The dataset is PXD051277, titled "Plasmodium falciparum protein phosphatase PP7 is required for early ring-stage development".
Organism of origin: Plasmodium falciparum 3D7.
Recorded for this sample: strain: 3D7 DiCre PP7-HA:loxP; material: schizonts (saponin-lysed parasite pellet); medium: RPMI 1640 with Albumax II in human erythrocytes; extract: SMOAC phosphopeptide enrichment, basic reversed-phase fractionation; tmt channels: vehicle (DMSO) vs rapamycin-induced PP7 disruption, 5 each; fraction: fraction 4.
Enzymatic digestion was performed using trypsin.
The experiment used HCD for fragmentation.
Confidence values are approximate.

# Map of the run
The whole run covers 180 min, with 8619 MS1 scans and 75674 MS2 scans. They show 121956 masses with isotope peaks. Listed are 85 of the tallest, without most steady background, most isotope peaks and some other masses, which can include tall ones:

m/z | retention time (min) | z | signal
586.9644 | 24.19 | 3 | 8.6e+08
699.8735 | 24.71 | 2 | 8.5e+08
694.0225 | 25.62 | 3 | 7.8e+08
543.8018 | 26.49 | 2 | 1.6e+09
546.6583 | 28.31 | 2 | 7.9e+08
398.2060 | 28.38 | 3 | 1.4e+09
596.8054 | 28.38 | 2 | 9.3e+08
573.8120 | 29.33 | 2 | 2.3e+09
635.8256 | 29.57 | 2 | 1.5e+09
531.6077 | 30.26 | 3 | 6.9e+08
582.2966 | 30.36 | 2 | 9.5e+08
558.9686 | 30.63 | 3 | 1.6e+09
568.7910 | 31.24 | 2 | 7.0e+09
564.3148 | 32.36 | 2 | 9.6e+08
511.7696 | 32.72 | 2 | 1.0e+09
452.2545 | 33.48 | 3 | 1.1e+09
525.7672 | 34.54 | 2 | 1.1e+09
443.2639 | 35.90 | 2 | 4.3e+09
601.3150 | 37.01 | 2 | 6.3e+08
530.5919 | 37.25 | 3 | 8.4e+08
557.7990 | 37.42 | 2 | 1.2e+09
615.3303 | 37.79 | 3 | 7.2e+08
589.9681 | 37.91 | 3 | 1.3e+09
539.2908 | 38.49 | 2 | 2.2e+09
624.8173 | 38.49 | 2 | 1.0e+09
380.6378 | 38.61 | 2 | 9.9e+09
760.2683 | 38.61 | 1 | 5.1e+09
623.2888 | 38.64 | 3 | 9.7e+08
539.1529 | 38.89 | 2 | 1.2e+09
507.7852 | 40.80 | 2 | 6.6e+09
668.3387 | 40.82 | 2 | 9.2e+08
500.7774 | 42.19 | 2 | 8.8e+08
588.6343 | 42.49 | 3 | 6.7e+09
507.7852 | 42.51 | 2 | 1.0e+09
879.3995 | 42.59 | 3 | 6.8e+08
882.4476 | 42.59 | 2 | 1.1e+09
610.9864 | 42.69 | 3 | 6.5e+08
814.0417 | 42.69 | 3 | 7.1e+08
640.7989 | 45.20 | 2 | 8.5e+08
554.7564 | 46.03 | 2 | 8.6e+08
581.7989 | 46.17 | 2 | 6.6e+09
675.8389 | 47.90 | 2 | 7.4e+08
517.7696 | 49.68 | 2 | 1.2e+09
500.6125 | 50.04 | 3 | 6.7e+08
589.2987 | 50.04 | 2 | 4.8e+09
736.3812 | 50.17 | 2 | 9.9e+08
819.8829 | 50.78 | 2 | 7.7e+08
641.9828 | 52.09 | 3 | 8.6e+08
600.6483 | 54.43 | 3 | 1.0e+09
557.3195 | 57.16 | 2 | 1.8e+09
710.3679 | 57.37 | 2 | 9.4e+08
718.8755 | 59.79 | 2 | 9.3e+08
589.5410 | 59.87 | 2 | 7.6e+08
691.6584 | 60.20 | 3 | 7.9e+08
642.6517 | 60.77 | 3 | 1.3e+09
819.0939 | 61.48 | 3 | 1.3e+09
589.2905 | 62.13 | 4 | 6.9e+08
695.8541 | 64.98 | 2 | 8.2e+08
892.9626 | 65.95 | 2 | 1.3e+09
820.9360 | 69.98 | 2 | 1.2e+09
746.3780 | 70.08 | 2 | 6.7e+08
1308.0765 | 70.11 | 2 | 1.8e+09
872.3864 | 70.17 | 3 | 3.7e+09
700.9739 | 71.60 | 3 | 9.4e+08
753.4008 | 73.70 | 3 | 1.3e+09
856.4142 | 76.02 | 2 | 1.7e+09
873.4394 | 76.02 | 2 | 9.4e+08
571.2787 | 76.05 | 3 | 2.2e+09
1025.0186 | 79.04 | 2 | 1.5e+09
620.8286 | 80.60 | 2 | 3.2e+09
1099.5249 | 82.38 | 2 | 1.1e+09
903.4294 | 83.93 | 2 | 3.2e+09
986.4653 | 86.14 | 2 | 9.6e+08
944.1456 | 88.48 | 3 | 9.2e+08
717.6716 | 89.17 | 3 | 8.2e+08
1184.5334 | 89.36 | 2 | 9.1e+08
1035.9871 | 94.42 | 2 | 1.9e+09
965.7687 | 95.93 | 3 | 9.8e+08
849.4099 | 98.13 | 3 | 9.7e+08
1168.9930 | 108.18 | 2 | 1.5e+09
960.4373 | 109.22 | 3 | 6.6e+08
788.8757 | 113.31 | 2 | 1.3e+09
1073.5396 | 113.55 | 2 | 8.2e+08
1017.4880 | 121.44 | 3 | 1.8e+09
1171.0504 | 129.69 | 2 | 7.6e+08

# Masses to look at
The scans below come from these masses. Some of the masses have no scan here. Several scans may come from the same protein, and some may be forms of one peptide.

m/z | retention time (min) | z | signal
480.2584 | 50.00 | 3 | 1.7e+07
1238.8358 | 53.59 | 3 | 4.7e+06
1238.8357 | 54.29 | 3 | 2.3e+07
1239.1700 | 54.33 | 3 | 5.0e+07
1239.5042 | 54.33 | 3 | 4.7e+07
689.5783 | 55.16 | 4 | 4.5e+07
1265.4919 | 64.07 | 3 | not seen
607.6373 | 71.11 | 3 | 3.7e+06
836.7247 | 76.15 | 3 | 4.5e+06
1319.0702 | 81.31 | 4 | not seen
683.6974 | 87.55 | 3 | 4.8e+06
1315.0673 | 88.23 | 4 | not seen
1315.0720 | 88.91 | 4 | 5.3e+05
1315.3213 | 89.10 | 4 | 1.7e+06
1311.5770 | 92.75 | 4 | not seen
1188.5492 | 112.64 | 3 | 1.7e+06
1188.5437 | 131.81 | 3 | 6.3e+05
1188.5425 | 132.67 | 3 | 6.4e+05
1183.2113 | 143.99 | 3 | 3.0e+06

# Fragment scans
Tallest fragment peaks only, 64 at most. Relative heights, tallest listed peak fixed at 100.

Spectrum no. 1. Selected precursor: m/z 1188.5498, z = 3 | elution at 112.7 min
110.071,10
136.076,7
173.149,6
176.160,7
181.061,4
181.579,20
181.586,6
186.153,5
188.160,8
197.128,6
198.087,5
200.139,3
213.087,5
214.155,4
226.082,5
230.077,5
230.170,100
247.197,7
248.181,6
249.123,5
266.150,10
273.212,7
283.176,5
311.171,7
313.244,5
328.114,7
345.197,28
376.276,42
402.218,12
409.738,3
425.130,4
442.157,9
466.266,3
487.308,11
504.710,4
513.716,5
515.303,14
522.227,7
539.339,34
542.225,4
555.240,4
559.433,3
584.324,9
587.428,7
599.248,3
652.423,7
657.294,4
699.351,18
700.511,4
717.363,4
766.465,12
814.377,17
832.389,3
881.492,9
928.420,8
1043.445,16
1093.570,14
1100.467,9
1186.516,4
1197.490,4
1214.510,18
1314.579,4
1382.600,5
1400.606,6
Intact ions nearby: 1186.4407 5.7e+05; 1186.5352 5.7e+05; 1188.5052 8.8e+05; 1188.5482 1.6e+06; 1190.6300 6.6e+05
Labelled peaks:
m/z 230.170: cleaved tag
m/z 376.276: y1
m/z 539.339: y2
m/z 345.197: b1
m/z 699.351: b5-H3PO4
m/z 1214.510: b10-H3PO4
m/z 814.377: b6-H3PO4
m/z 1043.445: b8-H3PO4
m/z 515.303: b3
m/z 1093.570: y7
m/z 402.218: b2
m/z 766.465: y4
m/z 487.308: a3
m/z 442.157: int NPDD
m/z 881.492: y5
m/z 584.324: b4-H3PO4
m/z 1100.467: b9-H3PO4
m/z 928.420: b7-H3PO4
m/z 652.423: y3
m/z 136.076: Y immonium
m/z 328.114: int PDD
m/z 1400.606: b12-H3PO4
m/z 213.087: int PD
m/z 230.077: int DN
m/z 555.240: int PDDNI
Hits:
1. (tmt)-DGLS(ph)DDNDGNVSLIM(ox)NIEENPDDNIYK(tmt) (very likely, 90%)
From: Kelch domain-containing protein (PF3D7_1210600, Q8I5U3)

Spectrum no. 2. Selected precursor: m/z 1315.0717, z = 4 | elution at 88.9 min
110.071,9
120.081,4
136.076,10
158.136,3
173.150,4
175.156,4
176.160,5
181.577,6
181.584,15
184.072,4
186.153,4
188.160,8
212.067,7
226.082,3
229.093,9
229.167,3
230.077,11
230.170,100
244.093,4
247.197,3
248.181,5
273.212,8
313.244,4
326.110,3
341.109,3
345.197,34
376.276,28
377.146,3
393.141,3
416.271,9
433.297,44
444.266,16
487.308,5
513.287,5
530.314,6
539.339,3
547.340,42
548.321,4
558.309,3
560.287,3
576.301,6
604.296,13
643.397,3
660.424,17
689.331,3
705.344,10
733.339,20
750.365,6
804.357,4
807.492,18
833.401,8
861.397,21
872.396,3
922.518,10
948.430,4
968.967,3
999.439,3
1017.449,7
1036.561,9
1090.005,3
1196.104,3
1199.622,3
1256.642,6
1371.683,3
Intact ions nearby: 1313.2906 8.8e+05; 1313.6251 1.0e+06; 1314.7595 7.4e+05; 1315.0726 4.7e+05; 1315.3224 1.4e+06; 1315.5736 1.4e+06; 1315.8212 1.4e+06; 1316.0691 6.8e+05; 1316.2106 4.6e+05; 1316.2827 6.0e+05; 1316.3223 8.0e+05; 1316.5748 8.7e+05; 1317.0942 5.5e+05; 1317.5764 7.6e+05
Labelled peaks:
m/z 230.170: cleaved tag
m/z 433.297: y2
m/z 547.340: y3
m/z 345.197: b1
m/z 376.276: y1
m/z 861.397: b5
m/z 733.339: b4
m/z 807.492: y5
m/z 660.424: y4
m/z 444.266: b2
m/z 604.296: b3
m/z 230.077: int ND
m/z 922.518: y6
m/z 136.076: Y immonium
m/z 705.344: a4
m/z 416.271: a2
m/z 110.071: H immonium
m/z 229.093: int NN
m/z 1036.561: y7
m/z 833.401: a5
m/z 1017.449: b7-H3PO4
m/z 530.314: y3-NH3
m/z 1256.642: y9
m/z 576.301: a3
m/z 487.308: int EK(tmt)
m/z 948.430: b6
m/z 120.081: F immonium
m/z 244.093: int EN
m/z 377.146: int NDF
m/z 1199.622: y8
m/z 226.082: int EN-H2O
m/z 393.141: int YND
m/z 643.397: y4-NH3
Hits:
1. (tmt)-DVC(cam)EQSS(ph)M(ox)HEK(tmt)EENELNDNNVNDENNNMNGYNDFINGK(tmt) (toss-up, 55%)
2. (tmt)-DVC(cam)EQSS(ph)MHEK(tmt)EENELNDNNVNDENNNM(ox)NGYNDFINGK(tmt) (long shot, 30%)
The fragments leave the site open.
From: Kelch domain-containing protein (PF3D7_1210600, Q8I5U3)

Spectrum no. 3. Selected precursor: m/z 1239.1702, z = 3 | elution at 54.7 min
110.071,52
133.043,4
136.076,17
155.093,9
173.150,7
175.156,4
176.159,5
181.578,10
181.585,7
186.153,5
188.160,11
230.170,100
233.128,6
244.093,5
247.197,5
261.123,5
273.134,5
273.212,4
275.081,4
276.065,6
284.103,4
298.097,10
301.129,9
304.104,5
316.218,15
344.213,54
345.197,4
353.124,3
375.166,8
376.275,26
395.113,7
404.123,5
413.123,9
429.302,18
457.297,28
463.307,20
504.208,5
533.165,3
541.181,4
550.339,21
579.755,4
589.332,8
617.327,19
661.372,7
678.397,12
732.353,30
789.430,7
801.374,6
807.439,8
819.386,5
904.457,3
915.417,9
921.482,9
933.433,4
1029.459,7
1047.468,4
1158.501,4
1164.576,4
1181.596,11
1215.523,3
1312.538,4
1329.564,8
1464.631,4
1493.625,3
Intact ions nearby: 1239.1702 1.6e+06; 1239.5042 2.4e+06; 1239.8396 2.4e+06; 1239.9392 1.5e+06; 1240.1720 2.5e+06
Labelled peaks:
m/z 230.170: cleaved tag
m/z 344.213: b1
m/z 110.071: H immonium
m/z 732.353: b4
m/z 457.297: b2
m/z 376.275: y1
m/z 550.339: y3
m/z 463.307: y2
m/z 617.327: b3
m/z 429.302: a2
m/z 136.076: Y immonium
m/z 316.218: a1
m/z 678.397: y4
m/z 1181.596: y8
m/z 298.097: int HC(cam)
m/z 921.482: y6
m/z 915.417: b6-H3PO4
m/z 301.129: int YH
m/z 413.123: int HC(cam)D
m/z 375.166: int NPY
m/z 1329.564: b10-H3PO4
m/z 807.439: y5
m/z 589.332: a3
m/z 661.372: y4-NH3
m/z 789.430: y5-H2O
m/z 1029.459: b7-H3PO4
m/z 233.128: int PY-CO
m/z 276.065: int C(cam)D
m/z 801.374: b5-H3PO4
m/z 244.093: int NE
m/z 273.134: int YH-CO
m/z 504.208: int PYNE
m/z 404.123: int C(cam)DQ
m/z 261.123: int PY
m/z 275.081: int C(cam)N
m/z 1158.501: b8-H3PO4
m/z 541.181: int HC(cam)DQ
m/z 1164.576: y8-NH3
m/z 133.043: C(cam) immonium
m/z 1215.523: b9-H3PO4
m/z 533.165: int C(cam)DQE
m/z 904.457: y6-NH3
Hits:
1. (tmt)-NLC(cam)DS(ph)NNEGNYHC(cam)DQEC(cam)NPYNEQSSK(tmt) as its M+1 isotope (likely, 80%)
2. (tmt)-NLC(cam)DSNNEGNY(ph)HC(cam)DQEC(cam)NPYNEQSSK(tmt) as its M+1 isotope (long shot, 15%)
The fragments leave the site open.
From: Kelch domain-containing protein (PF3D7_1210600, Q8I5U3)

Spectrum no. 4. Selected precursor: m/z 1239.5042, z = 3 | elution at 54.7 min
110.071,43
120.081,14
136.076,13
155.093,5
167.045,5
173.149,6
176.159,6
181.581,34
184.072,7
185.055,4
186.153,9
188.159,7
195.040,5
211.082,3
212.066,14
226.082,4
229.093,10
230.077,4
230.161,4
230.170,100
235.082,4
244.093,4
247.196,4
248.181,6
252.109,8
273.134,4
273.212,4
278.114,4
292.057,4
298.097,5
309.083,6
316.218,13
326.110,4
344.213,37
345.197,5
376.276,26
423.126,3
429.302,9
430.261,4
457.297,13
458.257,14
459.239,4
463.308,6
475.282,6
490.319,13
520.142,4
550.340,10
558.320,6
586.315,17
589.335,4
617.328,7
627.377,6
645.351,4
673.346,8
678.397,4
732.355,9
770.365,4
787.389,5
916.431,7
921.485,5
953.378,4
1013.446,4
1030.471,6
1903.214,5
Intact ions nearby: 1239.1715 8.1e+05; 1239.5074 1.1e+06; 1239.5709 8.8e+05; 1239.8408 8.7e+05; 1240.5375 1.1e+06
Labelled peaks:
m/z 230.170: cleaved tag
m/z 110.071: H immonium
m/z 344.213: b1
m/z 376.276: y1
m/z 316.218: a1
m/z 457.297: b2
m/z 136.076: Y immonium
m/z 550.340: y3
m/z 732.355: b4
m/z 429.302: a2
m/z 617.328: b3
m/z 463.308: y2
m/z 921.485: y6
m/z 589.335: a3
m/z 678.397: y4
Hits:
1. (tmt)-NLC(cam)DS(ph)NNEGNYHC(cam)DQEC(cam)NPYNEQSSK(tmt) as its M+2 isotope (toss-up, 55%)
2. (tmt)-NLC(cam)DSNNEGNYHC(cam)DQEC(cam)NPY(ph)NEQSSK(tmt) as its M+2 isotope (long shot, 10%)
3. (tmt)-NLC(cam)DSNNEGNY(ph)HC(cam)DQEC(cam)NPYNEQSSK(tmt) as its M+2 isotope (long shot, 5%)
4. (tmt)-NLC(cam)DS(ph)NNEGN(deam)YHC(cam)DQEC(cam)NPYNEQSSK(tmt) as its M+1 isotope (long shot, 5%)
From: Kelch domain-containing protein (PF3D7_1210600, Q8I5U3), if the peptide is right

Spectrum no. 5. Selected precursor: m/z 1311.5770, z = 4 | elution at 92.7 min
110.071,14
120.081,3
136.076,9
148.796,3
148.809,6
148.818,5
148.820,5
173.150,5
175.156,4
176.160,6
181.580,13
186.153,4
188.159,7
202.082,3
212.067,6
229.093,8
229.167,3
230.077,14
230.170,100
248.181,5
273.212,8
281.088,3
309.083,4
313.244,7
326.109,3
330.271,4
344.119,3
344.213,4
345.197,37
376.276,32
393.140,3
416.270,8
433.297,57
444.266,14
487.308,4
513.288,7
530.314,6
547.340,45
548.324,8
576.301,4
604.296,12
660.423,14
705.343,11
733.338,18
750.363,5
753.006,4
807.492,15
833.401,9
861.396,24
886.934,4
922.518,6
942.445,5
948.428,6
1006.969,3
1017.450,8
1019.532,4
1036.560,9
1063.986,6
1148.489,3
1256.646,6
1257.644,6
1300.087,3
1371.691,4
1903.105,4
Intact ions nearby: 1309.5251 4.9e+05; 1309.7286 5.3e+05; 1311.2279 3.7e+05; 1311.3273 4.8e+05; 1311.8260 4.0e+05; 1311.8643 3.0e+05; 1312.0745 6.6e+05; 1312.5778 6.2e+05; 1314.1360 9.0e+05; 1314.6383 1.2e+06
Labelled peaks:
m/z 230.170: cleaved tag
m/z 433.297: y2
m/z 547.340: y3
m/z 345.197: b1
m/z 376.276: y1
m/z 861.396: b5
m/z 733.338: b4
m/z 807.492: y5
m/z 660.423: y4
m/z 110.071: H immonium
m/z 230.077: int ND
m/z 444.266: b2
m/z 604.296: b3
m/z 705.343: a4
m/z 833.401: a5
m/z 136.076: Y immonium
m/z 1036.560: y7
m/z 1017.450: b7-H3PO4
m/z 416.270: a2
m/z 229.093: int NN
m/z 922.518: y6
m/z 530.314: y3-NH3
m/z 1257.644: y9 M+1
m/z 1256.646: y9
m/z 948.428: b6
m/z 487.308: int EK(tmt)
m/z 576.301: a3
m/z 1019.532: y7-NH3
m/z 120.081: F immonium
m/z 393.140: int YND
m/z 1148.489: b8-H3PO4
m/z 344.119: int NDN
m/z 202.082: int ND-CO
Hits:
1. (tmt)-DVC(cam)EQSS(ph)MHEK(tmt)EENELNDNNVNDENNNMNGYNDFINGK(tmt) as its M+2 isotope (toss-up, 50%)
2. (tmt)-DVC(cam)EQSS(ph)MHEK(tmt)EENELNDNNVNDENNNMN(deam)GYNDFINGK(tmt) as its M+1 isotope (long shot, 20%)
The 1 Da shift has two readings: isotope or deamidation.
From: Kelch domain-containing protein (PF3D7_1210600, Q8I5U3), if the peptide is right

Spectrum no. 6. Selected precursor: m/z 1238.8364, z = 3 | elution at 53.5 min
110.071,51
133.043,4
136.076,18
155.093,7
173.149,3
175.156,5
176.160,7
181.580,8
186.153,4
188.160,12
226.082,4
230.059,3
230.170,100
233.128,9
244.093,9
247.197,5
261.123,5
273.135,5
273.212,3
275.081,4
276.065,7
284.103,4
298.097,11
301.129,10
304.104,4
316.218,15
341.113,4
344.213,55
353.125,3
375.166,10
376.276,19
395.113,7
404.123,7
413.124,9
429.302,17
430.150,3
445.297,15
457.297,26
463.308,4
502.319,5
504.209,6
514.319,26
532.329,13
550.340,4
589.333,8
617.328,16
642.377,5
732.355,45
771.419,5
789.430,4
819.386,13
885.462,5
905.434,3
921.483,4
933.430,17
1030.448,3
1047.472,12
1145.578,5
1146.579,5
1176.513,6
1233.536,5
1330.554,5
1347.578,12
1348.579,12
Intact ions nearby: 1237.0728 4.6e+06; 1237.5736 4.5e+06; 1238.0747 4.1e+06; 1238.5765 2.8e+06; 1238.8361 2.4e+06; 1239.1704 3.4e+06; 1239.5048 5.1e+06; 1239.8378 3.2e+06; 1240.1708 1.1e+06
Labelled peaks:
m/z 230.170: cleaved tag
m/z 344.213: b1
m/z 110.071: H immonium
m/z 732.355: b4
m/z 457.297: b2
m/z 376.276: y1
m/z 136.076: Y immonium
m/z 933.430: b6
m/z 429.302: a2
m/z 617.328: b3
m/z 316.218: a1
m/z 445.297: y2-H2O
m/z 819.386: b5
m/z 532.329: y3-H2O
m/z 1047.472: b7
m/z 1348.579: b10 M+1
m/z 1347.578: b10
m/z 298.097: int HC(cam)
m/z 301.129: int YH
m/z 413.124: int HC(cam)D
m/z 244.093: int NE
m/z 589.333: a3
m/z 404.123: int C(cam)DQ
m/z 276.065: int C(cam)D
m/z 1176.513: b8
m/z 1233.536: b9
m/z 1330.554: b10-NH3
m/z 273.135: int YH-CO
m/z 789.430: y5-H2O
m/z 133.043: C(cam) immonium
m/z 226.082: int NE-H2O
m/z 550.340: y3
m/z 463.308: y2
m/z 275.081: int C(cam)N
m/z 921.483: y6
m/z 905.434: a6
m/z 1030.448: b7-NH3
Hits:
1. (tmt)-NLC(cam)DSNNEGNYHC(cam)DQEC(cam)NPY(ph)NEQSSK(tmt) (toss-up, 55%)
2. (tmt)-NLC(cam)DSNNEGNY(ph)HC(cam)DQEC(cam)NPYNEQSSK(tmt) (long shot, 20%)
3. (tmt)-NLC(cam)DSNNEGNYHC(cam)DQEC(cam)NPYNEQSS(ph)K(tmt) (long shot, 15%)
4. (tmt)-NLC(cam)DSNNEGNYHC(cam)DQEC(cam)NPYNEQS(ph)SK(tmt) (long shot, 10%)
The fragments leave the site open.
From: Kelch domain-containing protein (PF3D7_1210600, Q8I5U3)

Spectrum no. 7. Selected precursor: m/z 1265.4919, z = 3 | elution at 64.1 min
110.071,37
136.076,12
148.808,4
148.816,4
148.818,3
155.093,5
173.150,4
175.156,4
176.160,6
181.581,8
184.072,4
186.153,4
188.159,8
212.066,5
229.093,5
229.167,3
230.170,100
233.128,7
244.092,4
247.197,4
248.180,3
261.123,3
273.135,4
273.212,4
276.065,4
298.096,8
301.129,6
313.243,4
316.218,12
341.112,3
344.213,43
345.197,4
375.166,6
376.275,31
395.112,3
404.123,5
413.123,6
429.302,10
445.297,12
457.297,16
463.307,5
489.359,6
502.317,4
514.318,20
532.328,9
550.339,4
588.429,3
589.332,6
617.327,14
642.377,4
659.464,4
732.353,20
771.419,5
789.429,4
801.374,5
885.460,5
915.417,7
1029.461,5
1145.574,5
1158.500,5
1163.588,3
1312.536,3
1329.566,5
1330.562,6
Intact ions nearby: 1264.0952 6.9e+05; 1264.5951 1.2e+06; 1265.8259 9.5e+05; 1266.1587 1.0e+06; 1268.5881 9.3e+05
Labelled peaks:
m/z 230.170: cleaved tag
m/z 344.213: b1
m/z 110.071: H immonium
m/z 376.275: y1
m/z 732.353: b4
m/z 457.297: b2
m/z 617.327: b3
m/z 445.297: y2-H2O
m/z 136.076: Y immonium
m/z 316.218: a1
m/z 429.302: a2
m/z 532.328: y3-H3PO4
m/z 298.096: int HC(cam)
m/z 915.417: b6-H3PO4
m/z 233.128: int PY-CO
m/z 375.166: int NPY
m/z 301.129: int YH
m/z 413.123: int HC(cam)D
m/z 589.332: a3
m/z 1330.562: b10-H3PO4 M+1
m/z 229.093: int NN
m/z 1329.566: b10-H3PO4
m/z 463.307: y2
m/z 1158.500: b8-H3PO4
m/z 1029.461: b7-H3PO4
m/z 404.123: int C(cam)DQ
m/z 801.374: b5-H3PO4
m/z 244.092: int NE
m/z 273.135: int YH-CO
m/z 789.429: y5-H3PO4
m/z 276.065: int C(cam)D
m/z 261.123: int PY
m/z 1163.588: y8-H3PO4
Hits:
1. (tmt)-NLC(cam)DS(ph)NNEGNYHC(cam)DQEC(cam)NPYNEQS(ph)SK(tmt) (toss-up, 60%)
2. (tmt)-NLC(cam)DS(ph)NNEGNYHC(cam)DQEC(cam)NPYNEQSS(ph)K(tmt) (long shot, 25%)
3. (tmt)-NLC(cam)DS(ph)NNEGNY(ph)HC(cam)DQEC(cam)NPYNEQSSK(tmt) (long shot, 10%)
The fragments leave the site open.
From: Kelch domain-containing protein (PF3D7_1210600, Q8I5U3)

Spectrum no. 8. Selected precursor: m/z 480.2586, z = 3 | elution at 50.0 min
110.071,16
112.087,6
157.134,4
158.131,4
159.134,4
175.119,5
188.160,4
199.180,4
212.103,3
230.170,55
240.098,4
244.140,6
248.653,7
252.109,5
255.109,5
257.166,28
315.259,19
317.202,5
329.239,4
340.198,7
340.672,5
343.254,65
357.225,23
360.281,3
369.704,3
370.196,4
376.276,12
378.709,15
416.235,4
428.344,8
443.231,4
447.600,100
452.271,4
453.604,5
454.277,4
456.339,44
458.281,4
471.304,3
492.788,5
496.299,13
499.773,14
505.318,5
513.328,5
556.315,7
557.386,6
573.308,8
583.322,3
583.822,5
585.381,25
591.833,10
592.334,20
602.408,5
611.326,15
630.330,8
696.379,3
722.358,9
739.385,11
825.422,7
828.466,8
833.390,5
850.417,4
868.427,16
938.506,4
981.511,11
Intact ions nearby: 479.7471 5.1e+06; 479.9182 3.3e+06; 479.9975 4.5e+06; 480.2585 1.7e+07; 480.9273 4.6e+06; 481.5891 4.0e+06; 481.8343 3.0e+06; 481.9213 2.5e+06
Labelled peaks:
m/z 447.600: parent-H3PO4 3+
m/z 343.254: b1
m/z 230.170: cleaved tag
m/z 456.339: b2
m/z 257.166: y4-H3PO4 2+
m/z 585.381: b3
m/z 357.225: y3-H3PO4
m/z 315.259: a1
m/z 378.709: y6-H3PO4 2+
m/z 499.773: y8-H3PO4 2+
m/z 828.466: b5
m/z 428.344: a2
m/z 557.386: a3
m/z 244.140: y2-H3PO4
m/z 112.087: R-NH3 immonium
m/z 513.328: y4-H3PO4
m/z 175.119: y1
m/z 492.788: b6 2+
m/z 443.231: y7-H3PO4 2+
Hits:
1. (tmt)-LIEQDRLS(ph)R (near certain, 99%)
From: Kelch domain-containing protein (PF3D7_1210600, Q8I5U3)

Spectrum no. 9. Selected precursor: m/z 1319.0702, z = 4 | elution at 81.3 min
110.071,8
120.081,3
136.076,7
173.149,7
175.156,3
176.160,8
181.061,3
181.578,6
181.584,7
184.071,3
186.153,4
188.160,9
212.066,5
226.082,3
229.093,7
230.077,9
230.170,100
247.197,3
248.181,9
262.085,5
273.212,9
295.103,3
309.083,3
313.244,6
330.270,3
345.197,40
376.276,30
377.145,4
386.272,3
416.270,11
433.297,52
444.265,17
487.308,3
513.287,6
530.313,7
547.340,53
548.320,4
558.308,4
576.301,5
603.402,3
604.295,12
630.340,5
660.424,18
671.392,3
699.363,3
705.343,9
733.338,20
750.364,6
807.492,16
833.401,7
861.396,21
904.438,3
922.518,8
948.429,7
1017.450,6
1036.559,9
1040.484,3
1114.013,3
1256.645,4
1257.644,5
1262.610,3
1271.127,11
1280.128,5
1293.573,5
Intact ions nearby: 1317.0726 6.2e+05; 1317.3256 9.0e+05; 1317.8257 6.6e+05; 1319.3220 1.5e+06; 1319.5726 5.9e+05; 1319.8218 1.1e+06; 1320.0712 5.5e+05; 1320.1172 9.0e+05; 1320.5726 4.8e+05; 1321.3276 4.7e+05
Labelled peaks:
m/z 230.170: cleaved tag
m/z 547.340: y3
m/z 433.297: y2
m/z 345.197: b1
m/z 376.276: y1
m/z 861.396: b5
m/z 733.338: b4
m/z 660.424: y4
m/z 444.265: b2
m/z 807.492: y5
m/z 604.295: b3
m/z 416.270: a2
m/z 230.077: int ND
m/z 705.343: a4
m/z 1036.559: y7
m/z 110.071: H immonium
m/z 922.518: y6
m/z 833.401: a5
m/z 136.076: Y immonium
m/z 948.429: b6
m/z 229.093: int NN
m/z 530.313: y3-NH3
m/z 1017.450: b7-H3PO4
m/z 750.364: y11-H2O 2+
m/z 576.301: a3
m/z 262.085: int NM(ox)
m/z 1257.644: y9 M+1
m/z 1256.645: y9
m/z 377.145: int NDF
m/z 120.081: F immonium
m/z 487.308: int EK(tmt)
Hits:
1. (tmt)-DVC(cam)EQSS(ph)M(ox)HEK(tmt)EENELNDNNVNDENNNM(ox)NGYNDFINGK(tmt) (very likely, 85%)
From: Kelch domain-containing protein (PF3D7_1210600, Q8I5U3)

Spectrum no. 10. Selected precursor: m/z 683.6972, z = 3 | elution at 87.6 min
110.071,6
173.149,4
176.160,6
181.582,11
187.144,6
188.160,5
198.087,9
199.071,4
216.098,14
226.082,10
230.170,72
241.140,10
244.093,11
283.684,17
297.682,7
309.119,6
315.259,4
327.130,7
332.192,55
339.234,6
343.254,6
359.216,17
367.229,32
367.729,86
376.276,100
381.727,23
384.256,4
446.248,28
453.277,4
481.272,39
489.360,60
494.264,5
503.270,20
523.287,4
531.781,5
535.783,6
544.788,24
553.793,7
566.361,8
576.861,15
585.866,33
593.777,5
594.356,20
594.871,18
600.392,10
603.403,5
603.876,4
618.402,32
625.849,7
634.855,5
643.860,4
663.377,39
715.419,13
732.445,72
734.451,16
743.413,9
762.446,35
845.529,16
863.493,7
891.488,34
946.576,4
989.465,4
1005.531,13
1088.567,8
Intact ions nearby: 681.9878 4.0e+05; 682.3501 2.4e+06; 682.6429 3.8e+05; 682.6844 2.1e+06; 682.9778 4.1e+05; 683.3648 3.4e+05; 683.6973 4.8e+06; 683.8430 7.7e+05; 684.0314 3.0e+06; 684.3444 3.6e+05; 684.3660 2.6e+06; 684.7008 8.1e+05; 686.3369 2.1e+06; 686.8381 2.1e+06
Labelled peaks:
m/z 376.276: y1
m/z 732.445: y4
m/z 230.170: cleaved tag
m/z 489.360: y2
m/z 332.192: b4-H3PO4 2+
m/z 663.377: b4-H3PO4
m/z 481.272: b2
m/z 762.446: b5-H3PO4
m/z 891.488: b6-H3PO4
m/z 367.229: b1
m/z 618.402: y3
m/z 446.248: b6-H3PO4 2+
m/z 381.727: b5-H3PO4 2+
m/z 594.356: b3
m/z 503.270: b7-H3PO4 2+
m/z 845.529: y5
m/z 216.098: int NT
m/z 715.419: y4-NH3
m/z 1005.531: b7-H3PO4
m/z 244.093: int EN
m/z 226.082: int EN-H2O
m/z 241.140: b2 2+
m/z 600.392: y3-H2O
m/z 198.087: int NT-H2O
m/z 566.361: a3
m/z 553.793: b8-H3PO4 2+
m/z 297.682: b3 2+
m/z 110.071: H immonium
m/z 339.234: a1
m/z 593.777: b8-H2O 2+
m/z 453.277: a2
m/z 946.576: y6
m/z 989.465: b6
Hits:
1. (tmt)-HNIS(ph)VENTLNEIK(tmt) (near certain, 99%)
From: Kelch domain-containing protein (PF3D7_1210600, Q8I5U3)

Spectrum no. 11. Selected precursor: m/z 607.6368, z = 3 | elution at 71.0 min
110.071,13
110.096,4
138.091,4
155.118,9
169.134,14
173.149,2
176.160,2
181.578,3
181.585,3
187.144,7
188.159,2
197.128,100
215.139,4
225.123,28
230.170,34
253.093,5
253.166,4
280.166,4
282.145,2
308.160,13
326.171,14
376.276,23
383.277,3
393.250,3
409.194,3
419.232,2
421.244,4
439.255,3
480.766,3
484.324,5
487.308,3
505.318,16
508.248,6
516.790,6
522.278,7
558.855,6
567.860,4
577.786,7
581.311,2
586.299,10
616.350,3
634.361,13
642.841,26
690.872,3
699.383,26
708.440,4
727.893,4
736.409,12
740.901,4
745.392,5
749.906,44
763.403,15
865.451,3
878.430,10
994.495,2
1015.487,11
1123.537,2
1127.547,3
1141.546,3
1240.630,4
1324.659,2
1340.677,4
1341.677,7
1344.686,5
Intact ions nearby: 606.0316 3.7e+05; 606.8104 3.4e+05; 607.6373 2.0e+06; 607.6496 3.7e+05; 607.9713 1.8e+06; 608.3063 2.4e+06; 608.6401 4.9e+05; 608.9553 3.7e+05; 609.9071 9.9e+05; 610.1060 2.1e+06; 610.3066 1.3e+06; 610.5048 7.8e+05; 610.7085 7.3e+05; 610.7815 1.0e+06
Labelled peaks:
m/z 197.128: int LT-H2O
m/z 749.906: y10 2+
m/z 230.170: cleaved tag
m/z 225.123: b2-H3PO4
m/z 642.841: y8 2+
m/z 699.383: y9 2+
m/z 376.276: y1
m/z 505.318: y2
m/z 763.403: y4
m/z 326.171: b3-H3PO4
m/z 110.071: H immonium
m/z 634.361: y3
m/z 1015.487: y6
m/z 878.430: y5
m/z 586.299: y7 2+
m/z 522.278: int IRHD
m/z 187.144: int LT-CO
m/z 577.786: y7-NH3 2+
m/z 508.248: y6 2+
m/z 484.324: int TLIR
m/z 745.392: y4-H2O
m/z 253.093: int HD
m/z 740.901: y10-H2O 2+
m/z 253.166: y2 2+
m/z 708.440: b6-H3PO4
m/z 215.139: int LT
m/z 616.350: y3-H2O
m/z 383.277: int LIR
m/z 487.308: y2-H2O
m/z 480.766: b8-H3PO4 2+
m/z 409.194: int RHD
m/z 690.872: y9-NH3 2+
m/z 439.255: b4-H3PO4
Hits:
1. (ac)-S(ph)LTLIRHDEEEK(tmt) (likely, 80%)
2. (ac)-SLT(ph)LIRHDEEEK(tmt) (long shot, 15%)
The fragments leave the site open.
From: Kelch domain-containing protein (PF3D7_1210600, Q8I5U3)

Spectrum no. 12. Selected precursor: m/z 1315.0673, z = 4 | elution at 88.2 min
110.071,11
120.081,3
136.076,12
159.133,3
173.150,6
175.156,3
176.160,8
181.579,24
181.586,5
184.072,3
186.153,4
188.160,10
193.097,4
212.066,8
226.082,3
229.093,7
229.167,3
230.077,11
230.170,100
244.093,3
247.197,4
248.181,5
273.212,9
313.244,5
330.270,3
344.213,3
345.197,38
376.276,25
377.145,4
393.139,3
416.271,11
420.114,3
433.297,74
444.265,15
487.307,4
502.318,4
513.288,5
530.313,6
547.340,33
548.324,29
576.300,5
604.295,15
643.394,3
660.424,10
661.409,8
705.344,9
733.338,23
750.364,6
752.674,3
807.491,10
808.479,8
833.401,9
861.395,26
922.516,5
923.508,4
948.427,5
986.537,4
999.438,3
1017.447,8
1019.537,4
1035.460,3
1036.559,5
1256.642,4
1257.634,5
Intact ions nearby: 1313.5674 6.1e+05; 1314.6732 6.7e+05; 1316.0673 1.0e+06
Against scan 9, the neutral mass is about 16.01 Da lighter. The peaks in common include that scan's y1, y2, y3, y4, y5, y6, y7 and y9.
Labelled peaks:
m/z 230.170: cleaved tag
m/z 433.297: y2
m/z 345.197: b1
m/z 547.340: y3
m/z 861.395: b5
m/z 376.276: y1
m/z 733.338: b4
m/z 444.265: b2
m/z 604.295: b3
m/z 136.076: Y immonium
m/z 230.077: int ND
m/z 110.071: H immonium
m/z 416.271: a2
m/z 660.424: y4
m/z 807.491: y5
m/z 833.401: a5
m/z 705.344: a4
m/z 1017.447: b7-H3PO4
m/z 229.093: int NN
m/z 530.313: y3-NH3
m/z 1257.634: y9 M+1
m/z 1036.559: y7
m/z 948.427: b6
m/z 576.300: a3
m/z 922.516: y6
m/z 1256.642: y9
m/z 487.307: int EK(tmt)
m/z 377.145: int NDF
m/z 1019.537: y7-NH3
m/z 120.081: F immonium
m/z 1035.460: y16-H2O 2+
m/z 643.394: y4-NH3
m/z 226.082: int EN-H2O
m/z 244.093: int EN
m/z 393.139: int YND
Hits:
1. (tmt)-DVC(cam)EQSS(ph)M(ox)HEK(tmt)EENELNDNNVNDENNNMNGYNDFINGK(tmt) (toss-up, 50%)
2. (tmt)-DVC(cam)EQSS(ph)MHEK(tmt)EENELNDNNVNDENNNM(ox)NGYNDFINGK(tmt) (long shot, 35%)
The fragments leave the site open.
From: Kelch domain-containing protein (PF3D7_1210600, Q8I5U3)

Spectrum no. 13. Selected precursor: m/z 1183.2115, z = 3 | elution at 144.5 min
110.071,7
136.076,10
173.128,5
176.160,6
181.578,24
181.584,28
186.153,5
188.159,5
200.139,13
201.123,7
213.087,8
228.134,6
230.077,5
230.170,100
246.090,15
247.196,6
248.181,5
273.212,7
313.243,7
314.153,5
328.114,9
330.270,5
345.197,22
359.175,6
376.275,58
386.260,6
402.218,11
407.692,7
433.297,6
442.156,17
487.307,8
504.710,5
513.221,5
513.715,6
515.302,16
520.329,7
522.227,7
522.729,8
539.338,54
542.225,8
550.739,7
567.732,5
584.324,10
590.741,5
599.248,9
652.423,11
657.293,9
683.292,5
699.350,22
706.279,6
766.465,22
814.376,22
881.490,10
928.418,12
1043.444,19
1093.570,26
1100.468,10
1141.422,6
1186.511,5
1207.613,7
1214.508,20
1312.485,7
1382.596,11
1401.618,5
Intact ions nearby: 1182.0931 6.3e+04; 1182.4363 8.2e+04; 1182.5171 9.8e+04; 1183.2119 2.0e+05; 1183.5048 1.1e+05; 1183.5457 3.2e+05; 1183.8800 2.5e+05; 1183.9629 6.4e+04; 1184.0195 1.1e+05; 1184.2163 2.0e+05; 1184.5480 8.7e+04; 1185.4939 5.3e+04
Compared with scan 1, this peptide measures about 16.01 Da lighter. The peaks in common include scan 1's b2, b3, y1, y2, y3, y4, y5 and y7.
Labelled peaks:
m/z 230.170: cleaved tag
m/z 376.275: y1
m/z 539.338: y2
m/z 1093.570: y7
m/z 699.350: b5-H3PO4
m/z 814.376: b6-H3PO4
m/z 345.197: b1
m/z 766.465: y4
m/z 1214.508: b10-H3PO4
m/z 1043.444: b8-H3PO4
m/z 442.156: int NPDD
m/z 515.302: b3
m/z 246.090: int MN
m/z 200.139: int NI-CO
m/z 928.418: b7-H3PO4
m/z 402.218: b2
m/z 652.423: y3
m/z 136.076: Y immonium
m/z 584.324: b4-H3PO4
m/z 881.490: y5
m/z 1100.468: b9-H3PO4
m/z 328.114: int PDD
m/z 487.307: a3
m/z 213.087: int PD
m/z 1207.613: y8
m/z 1312.485: b10
m/z 201.123: int SL
m/z 359.175: int IMN
m/z 228.134: int NI
m/z 1141.422: b8
m/z 173.128: int SL-CO
m/z 230.077: int DN
Hits:
1. (tmt)-DGLS(ph)DDNDGNVSLIMNIEENPDDNIYK(tmt) (near certain, 99%)
From: Kelch domain-containing protein (PF3D7_1210600, Q8I5U3)

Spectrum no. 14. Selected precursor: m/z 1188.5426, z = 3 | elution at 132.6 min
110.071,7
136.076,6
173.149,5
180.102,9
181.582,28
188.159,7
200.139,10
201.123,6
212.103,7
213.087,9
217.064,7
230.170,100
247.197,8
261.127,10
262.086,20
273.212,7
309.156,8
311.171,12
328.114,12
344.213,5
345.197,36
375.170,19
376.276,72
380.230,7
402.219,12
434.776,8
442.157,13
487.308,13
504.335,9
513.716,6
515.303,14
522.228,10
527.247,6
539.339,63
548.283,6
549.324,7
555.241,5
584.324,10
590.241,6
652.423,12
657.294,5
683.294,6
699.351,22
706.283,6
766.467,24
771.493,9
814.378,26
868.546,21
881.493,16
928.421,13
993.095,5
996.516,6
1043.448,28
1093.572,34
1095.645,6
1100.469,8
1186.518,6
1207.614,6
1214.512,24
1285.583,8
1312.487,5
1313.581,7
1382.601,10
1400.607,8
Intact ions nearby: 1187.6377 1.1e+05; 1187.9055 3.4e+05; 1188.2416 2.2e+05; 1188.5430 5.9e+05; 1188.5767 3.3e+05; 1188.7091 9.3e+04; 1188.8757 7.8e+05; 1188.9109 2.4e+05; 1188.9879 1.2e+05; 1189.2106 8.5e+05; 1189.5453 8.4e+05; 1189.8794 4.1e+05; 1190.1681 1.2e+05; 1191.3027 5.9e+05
The same precursor as scan 1, but 20 min later. Recurring here: scan 1's b2, b3, y1, y2, y3, y4, y5 and y7.
Labelled peaks:
m/z 230.170: cleaved tag
m/z 376.276: y1
m/z 539.339: y2
m/z 345.197: b1
m/z 1093.572: y7
m/z 1043.448: b8-H3PO4
m/z 814.378: b6-H3PO4
m/z 1214.512: b10-H3PO4
m/z 766.467: y4
m/z 699.351: b5-H3PO4
m/z 262.086: int M(ox)N
m/z 375.170: int IM(ox)N
m/z 881.493: y5
m/z 515.303: b3
m/z 442.157: int NPDD
m/z 487.308: a3
m/z 928.421: b7-H3PO4
m/z 328.114: int PDD
m/z 402.219: b2
m/z 652.423: y3
m/z 261.127: int IM(ox)
m/z 584.324: b4-H3PO4
m/z 213.087: int PD
m/z 1100.469: b9-H3PO4
m/z 1400.607: b12-H3PO4
m/z 1313.581: b11-H3PO4
m/z 212.103: int NP
m/z 1207.614: y8
m/z 136.076: Y immonium
m/z 201.123: int SL
m/z 996.516: y6
m/z 555.241: int PDDNI
m/z 1312.487: b10
Hits:
1. (tmt)-DGLS(ph)DDNDGNVSLIM(ox)NIEENPDDNIYK(tmt) (near certain, 99%)
From: Kelch domain-containing protein (PF3D7_1210600, Q8I5U3)

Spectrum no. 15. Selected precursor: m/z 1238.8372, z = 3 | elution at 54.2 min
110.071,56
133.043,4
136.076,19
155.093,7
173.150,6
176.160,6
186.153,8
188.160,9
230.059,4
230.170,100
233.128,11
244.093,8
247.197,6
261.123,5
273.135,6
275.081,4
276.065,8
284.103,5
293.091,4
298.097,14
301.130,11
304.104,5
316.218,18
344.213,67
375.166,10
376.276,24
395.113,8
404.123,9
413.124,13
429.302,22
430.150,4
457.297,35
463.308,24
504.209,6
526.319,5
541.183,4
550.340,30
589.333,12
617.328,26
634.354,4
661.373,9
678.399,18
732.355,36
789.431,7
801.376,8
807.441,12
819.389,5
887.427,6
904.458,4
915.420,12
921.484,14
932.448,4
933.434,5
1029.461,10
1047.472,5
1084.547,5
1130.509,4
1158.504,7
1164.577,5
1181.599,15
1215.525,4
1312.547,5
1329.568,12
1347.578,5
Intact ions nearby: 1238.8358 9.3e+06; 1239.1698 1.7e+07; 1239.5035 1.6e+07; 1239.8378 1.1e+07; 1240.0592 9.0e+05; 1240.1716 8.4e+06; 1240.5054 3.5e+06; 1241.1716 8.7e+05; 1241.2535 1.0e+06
Labelled peaks:
m/z 230.170: cleaved tag
m/z 344.213: b1
m/z 110.071: H immonium
m/z 732.355: b4
m/z 457.297: b2
m/z 550.340: y3
m/z 617.328: b3
m/z 376.276: y1
m/z 463.308: y2
m/z 429.302: a2
m/z 136.076: Y immonium
m/z 316.218: a1
m/z 678.399: y4
m/z 1181.599: y8
m/z 921.484: y6
m/z 298.097: int HC(cam)
m/z 413.124: int HC(cam)D
m/z 915.420: b6-H2O
m/z 589.333: a3
m/z 1329.568: b10-H2O
m/z 807.441: y5
m/z 233.128: int PY-CO
m/z 375.166: int NPY
m/z 1029.461: b7-H2O
m/z 661.373: y4-NH3
m/z 404.123: int C(cam)DQ
m/z 276.065: int C(cam)D
m/z 801.376: b5-H2O
m/z 244.093: int NE
m/z 1158.504: b8-H2O
m/z 789.431: y5-H2O
m/z 504.209: int PYNE
m/z 1347.578: b10
m/z 1084.547: y7
m/z 261.123: int PY
m/z 933.434: b6
m/z 1047.472: b7
m/z 1164.577: y8-NH3
m/z 819.389: b5
m/z 133.043: C(cam) immonium
m/z 1215.525: b9-H2O
m/z 275.081: int C(cam)N
m/z 541.183: int HC(cam)DQ
m/z 904.458: y6-NH3
Hits:
1. (tmt)-NLC(cam)DSNNEGNY(ph)HC(cam)DQEC(cam)NPYNEQSSK(tmt) (very likely, 85%)
2. (tmt)-NLC(cam)DS(ph)NNEGNYHC(cam)DQEC(cam)NPYNEQSSK(tmt) (long shot, 10%)
The fragments leave the site open.
From: Kelch domain-containing protein (PF3D7_1210600, Q8I5U3)

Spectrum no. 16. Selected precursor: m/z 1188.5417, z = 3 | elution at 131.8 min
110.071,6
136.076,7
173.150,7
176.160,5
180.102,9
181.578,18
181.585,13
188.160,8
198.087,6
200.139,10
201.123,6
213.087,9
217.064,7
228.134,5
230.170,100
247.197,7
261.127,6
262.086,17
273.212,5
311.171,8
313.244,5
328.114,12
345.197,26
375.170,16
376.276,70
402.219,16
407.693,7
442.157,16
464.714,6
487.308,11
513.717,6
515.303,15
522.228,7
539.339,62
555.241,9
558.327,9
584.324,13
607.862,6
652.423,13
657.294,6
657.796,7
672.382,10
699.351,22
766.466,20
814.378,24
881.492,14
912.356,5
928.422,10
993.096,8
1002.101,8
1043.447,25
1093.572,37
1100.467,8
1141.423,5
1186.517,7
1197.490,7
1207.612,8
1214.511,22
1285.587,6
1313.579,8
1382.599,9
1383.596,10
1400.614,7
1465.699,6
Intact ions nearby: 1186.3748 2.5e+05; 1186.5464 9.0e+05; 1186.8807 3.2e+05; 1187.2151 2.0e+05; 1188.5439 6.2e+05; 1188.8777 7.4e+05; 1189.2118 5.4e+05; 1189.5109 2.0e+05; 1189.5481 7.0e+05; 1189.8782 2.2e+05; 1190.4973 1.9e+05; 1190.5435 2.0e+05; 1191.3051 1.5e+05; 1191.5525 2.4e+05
Same precursor as scan 14. Shared peaks include that scan's b3, y1, y2, y3, y4, y5, y7 and y8.
Labelled peaks:
m/z 230.170: cleaved tag
m/z 376.276: y1
m/z 539.339: y2
m/z 1093.572: y7
m/z 345.197: b1
m/z 1043.447: b8-H3PO4
m/z 814.378: b6-H3PO4
m/z 1214.511: b10-H3PO4
m/z 699.351: b5-H3PO4
m/z 766.466: y4
m/z 262.086: int M(ox)N
m/z 375.170: int IM(ox)N
m/z 442.157: int NPDD
m/z 402.219: b2
m/z 515.303: b3
m/z 881.492: y5
m/z 652.423: y3
m/z 584.324: b4-H3PO4
m/z 328.114: int PDD
m/z 487.308: a3
m/z 200.139: int NI-CO
m/z 928.422: b7-H3PO4
m/z 213.087: int PD
m/z 555.241: int PDDNI
m/z 1313.579: b11-H3PO4
m/z 1100.467: b9-H3PO4
m/z 1207.612: y8
m/z 1400.614: b12-H3PO4
m/z 136.076: Y immonium
m/z 1465.699: y10
m/z 201.123: int SL
m/z 261.127: int IM(ox)
m/z 228.134: int NI
m/z 1141.423: b8
m/z 912.356: b6
Hits:
1. (tmt)-DGLS(ph)DDNDGNVSLIM(ox)NIEENPDDNIYK(tmt) (near certain, 99%)
From: Kelch domain-containing protein (PF3D7_1210600, Q8I5U3)

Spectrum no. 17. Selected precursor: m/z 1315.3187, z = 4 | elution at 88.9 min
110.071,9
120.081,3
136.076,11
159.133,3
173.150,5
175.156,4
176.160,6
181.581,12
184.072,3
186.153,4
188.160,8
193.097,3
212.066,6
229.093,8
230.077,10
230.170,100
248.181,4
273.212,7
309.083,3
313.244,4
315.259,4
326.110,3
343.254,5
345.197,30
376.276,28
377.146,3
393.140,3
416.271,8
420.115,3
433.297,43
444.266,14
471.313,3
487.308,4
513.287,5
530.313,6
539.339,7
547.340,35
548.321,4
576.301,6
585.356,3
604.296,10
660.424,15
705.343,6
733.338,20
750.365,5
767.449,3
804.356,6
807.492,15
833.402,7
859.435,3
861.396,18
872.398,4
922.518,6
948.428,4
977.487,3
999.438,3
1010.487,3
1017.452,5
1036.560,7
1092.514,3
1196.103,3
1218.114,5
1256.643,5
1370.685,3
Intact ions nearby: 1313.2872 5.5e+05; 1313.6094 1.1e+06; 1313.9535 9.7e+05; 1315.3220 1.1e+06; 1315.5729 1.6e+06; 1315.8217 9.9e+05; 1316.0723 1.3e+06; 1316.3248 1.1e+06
Labelled peaks:
m/z 230.170: cleaved tag
m/z 433.297: y2
m/z 547.340: y3
m/z 345.197: b1
m/z 376.276: y1
m/z 733.338: b4
m/z 861.396: b5
m/z 660.424: y4
m/z 807.492: y5
m/z 444.266: b2
m/z 136.076: Y immonium
m/z 604.296: b3
m/z 230.077: int ND
m/z 110.071: H immonium
m/z 416.271: a2
m/z 229.093: int NN
m/z 833.402: a5
m/z 1036.560: y7
m/z 705.343: a4
m/z 922.518: y6
m/z 576.301: a3
m/z 530.313: y3-NH3
m/z 1256.643: y9
m/z 1017.452: b7-H3PO4
m/z 948.428: b6
m/z 487.308: int EK(tmt)
m/z 120.081: F immonium
m/z 377.146: int NDF
m/z 393.140: int YND
m/z 1370.685: y10
Hits:
1. (tmt)-DVC(cam)EQSS(ph)M(ox)HEK(tmt)EENELNDNNVNDENNNMNGYNDFINGK(tmt) as its M+1 isotope (long shot, 10%)
2. (tmt)-DVC(cam)EQSS(ph)MHEK(tmt)EENELNDNNVNDENNNM(ox)N(deam)GYNDFINGK(tmt) (long shot, 10%)
3. (tmt)-DVC(cam)EQSS(ph)MHEK(tmt)EEN(deam)ELNDNNVNDENNNM(ox)NGYNDFINGK(tmt) (long shot, 10%)
4. (tmt)-DVC(cam)EQSS(ph)MHEK(tmt)EENELN(deam)DNNVNDENNNM(ox)NGYNDFINGK(tmt) (long shot, 10%)
From: Kelch domain-containing protein (PF3D7_1210600, Q8I5U3), if the peptide is right

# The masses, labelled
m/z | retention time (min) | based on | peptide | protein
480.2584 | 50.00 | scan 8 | (tmt)-LIEQDRLS(ph)R | Kelch domain-containing protein (Q8I5U3)
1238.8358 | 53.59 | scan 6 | (tmt)-NLC(cam)DSNNEGNYHC(cam)DQEC(cam)NPY(ph)NEQSSK(tmt) (site uncertain) | Kelch domain-containing protein (Q8I5U3)
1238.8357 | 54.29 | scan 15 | (tmt)-NLC(cam)DSNNEGNY(ph)HC(cam)DQEC(cam)NPYNEQSSK(tmt) (site uncertain) | Kelch domain-containing protein (Q8I5U3)
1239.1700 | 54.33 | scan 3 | (tmt)-NLC(cam)DS(ph)NNEGNYHC(cam)DQEC(cam)NPYNEQSSK(tmt) as its M+1 isotope (site uncertain) | Kelch domain-containing protein (Q8I5U3)
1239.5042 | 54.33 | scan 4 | (tmt)-NLC(cam)DS(ph)NNEGNYHC(cam)DQEC(cam)NPYNEQSSK(tmt) as its M+2 isotope (uncertain) | Kelch domain-containing protein (Q8I5U3), if the peptide is right
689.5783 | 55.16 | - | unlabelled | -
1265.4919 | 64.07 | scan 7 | (tmt)-NLC(cam)DS(ph)NNEGNYHC(cam)DQEC(cam)NPYNEQS(ph)SK(tmt) (site uncertain) | Kelch domain-containing protein (Q8I5U3)
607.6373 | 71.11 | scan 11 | (ac)-S(ph)LTLIRHDEEEK(tmt) (site uncertain) | Kelch domain-containing protein (Q8I5U3)
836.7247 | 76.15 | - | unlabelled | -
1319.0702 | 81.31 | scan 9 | (tmt)-DVC(cam)EQSS(ph)M(ox)HEK(tmt)EENELNDNNVNDENNNM(ox)NGYNDFINGK(tmt) | Kelch domain-containing protein (Q8I5U3)
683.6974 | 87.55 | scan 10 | (tmt)-HNIS(ph)VENTLNEIK(tmt) | Kelch domain-containing protein (Q8I5U3)
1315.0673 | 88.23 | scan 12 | (tmt)-DVC(cam)EQSS(ph)M(ox)HEK(tmt)EENELNDNNVNDENNNMNGYNDFINGK(tmt) (site uncertain) | Kelch domain-containing protein (Q8I5U3)
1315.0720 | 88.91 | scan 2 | (tmt)-DVC(cam)EQSS(ph)M(ox)HEK(tmt)EENELNDNNVNDENNNMNGYNDFINGK(tmt) (site uncertain) | Kelch domain-containing protein (Q8I5U3)
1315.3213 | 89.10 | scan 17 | (tmt)-DVC(cam)EQSS(ph)M(ox)HEK(tmt)EENELNDNNVNDENNNMNGYNDFINGK(tmt) as its M+1 isotope (only a guess) | Kelch domain-containing protein (Q8I5U3), if the peptide is right
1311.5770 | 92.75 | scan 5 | (tmt)-DVC(cam)EQSS(ph)MHEK(tmt)EENELNDNNVNDENNNMNGYNDFINGK(tmt) as its M+2 isotope (uncertain) | Kelch domain-containing protein (Q8I5U3), if the peptide is right
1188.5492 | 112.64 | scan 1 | (tmt)-DGLS(ph)DDNDGNVSLIM(ox)NIEENPDDNIYK(tmt) | Kelch domain-containing protein (Q8I5U3)
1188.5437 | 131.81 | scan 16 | (tmt)-DGLS(ph)DDNDGNVSLIM(ox)NIEENPDDNIYK(tmt) | Kelch domain-containing protein (Q8I5U3)
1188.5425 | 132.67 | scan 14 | (tmt)-DGLS(ph)DDNDGNVSLIM(ox)NIEENPDDNIYK(tmt) | Kelch domain-containing protein (Q8I5U3)
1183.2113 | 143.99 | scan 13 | (tmt)-DGLS(ph)DDNDGNVSLIMNIEENPDDNIYK(tmt) | Kelch domain-containing protein (Q8I5U3)

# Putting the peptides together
- Scans 1, 2, 3, 6, 7, 8, 9, 10, 11, 12, 13, 14, 15 and 16: 6 peptides of Kelch domain-containing protein (PF3D7_1210600, Q8I5U3). These scans cover residues 2-13, 40-77, 243-268, 643-669, 1014-1026 and 1049-1057 of its 1065 residues. Scans 4, 5 and 17 may belong here too.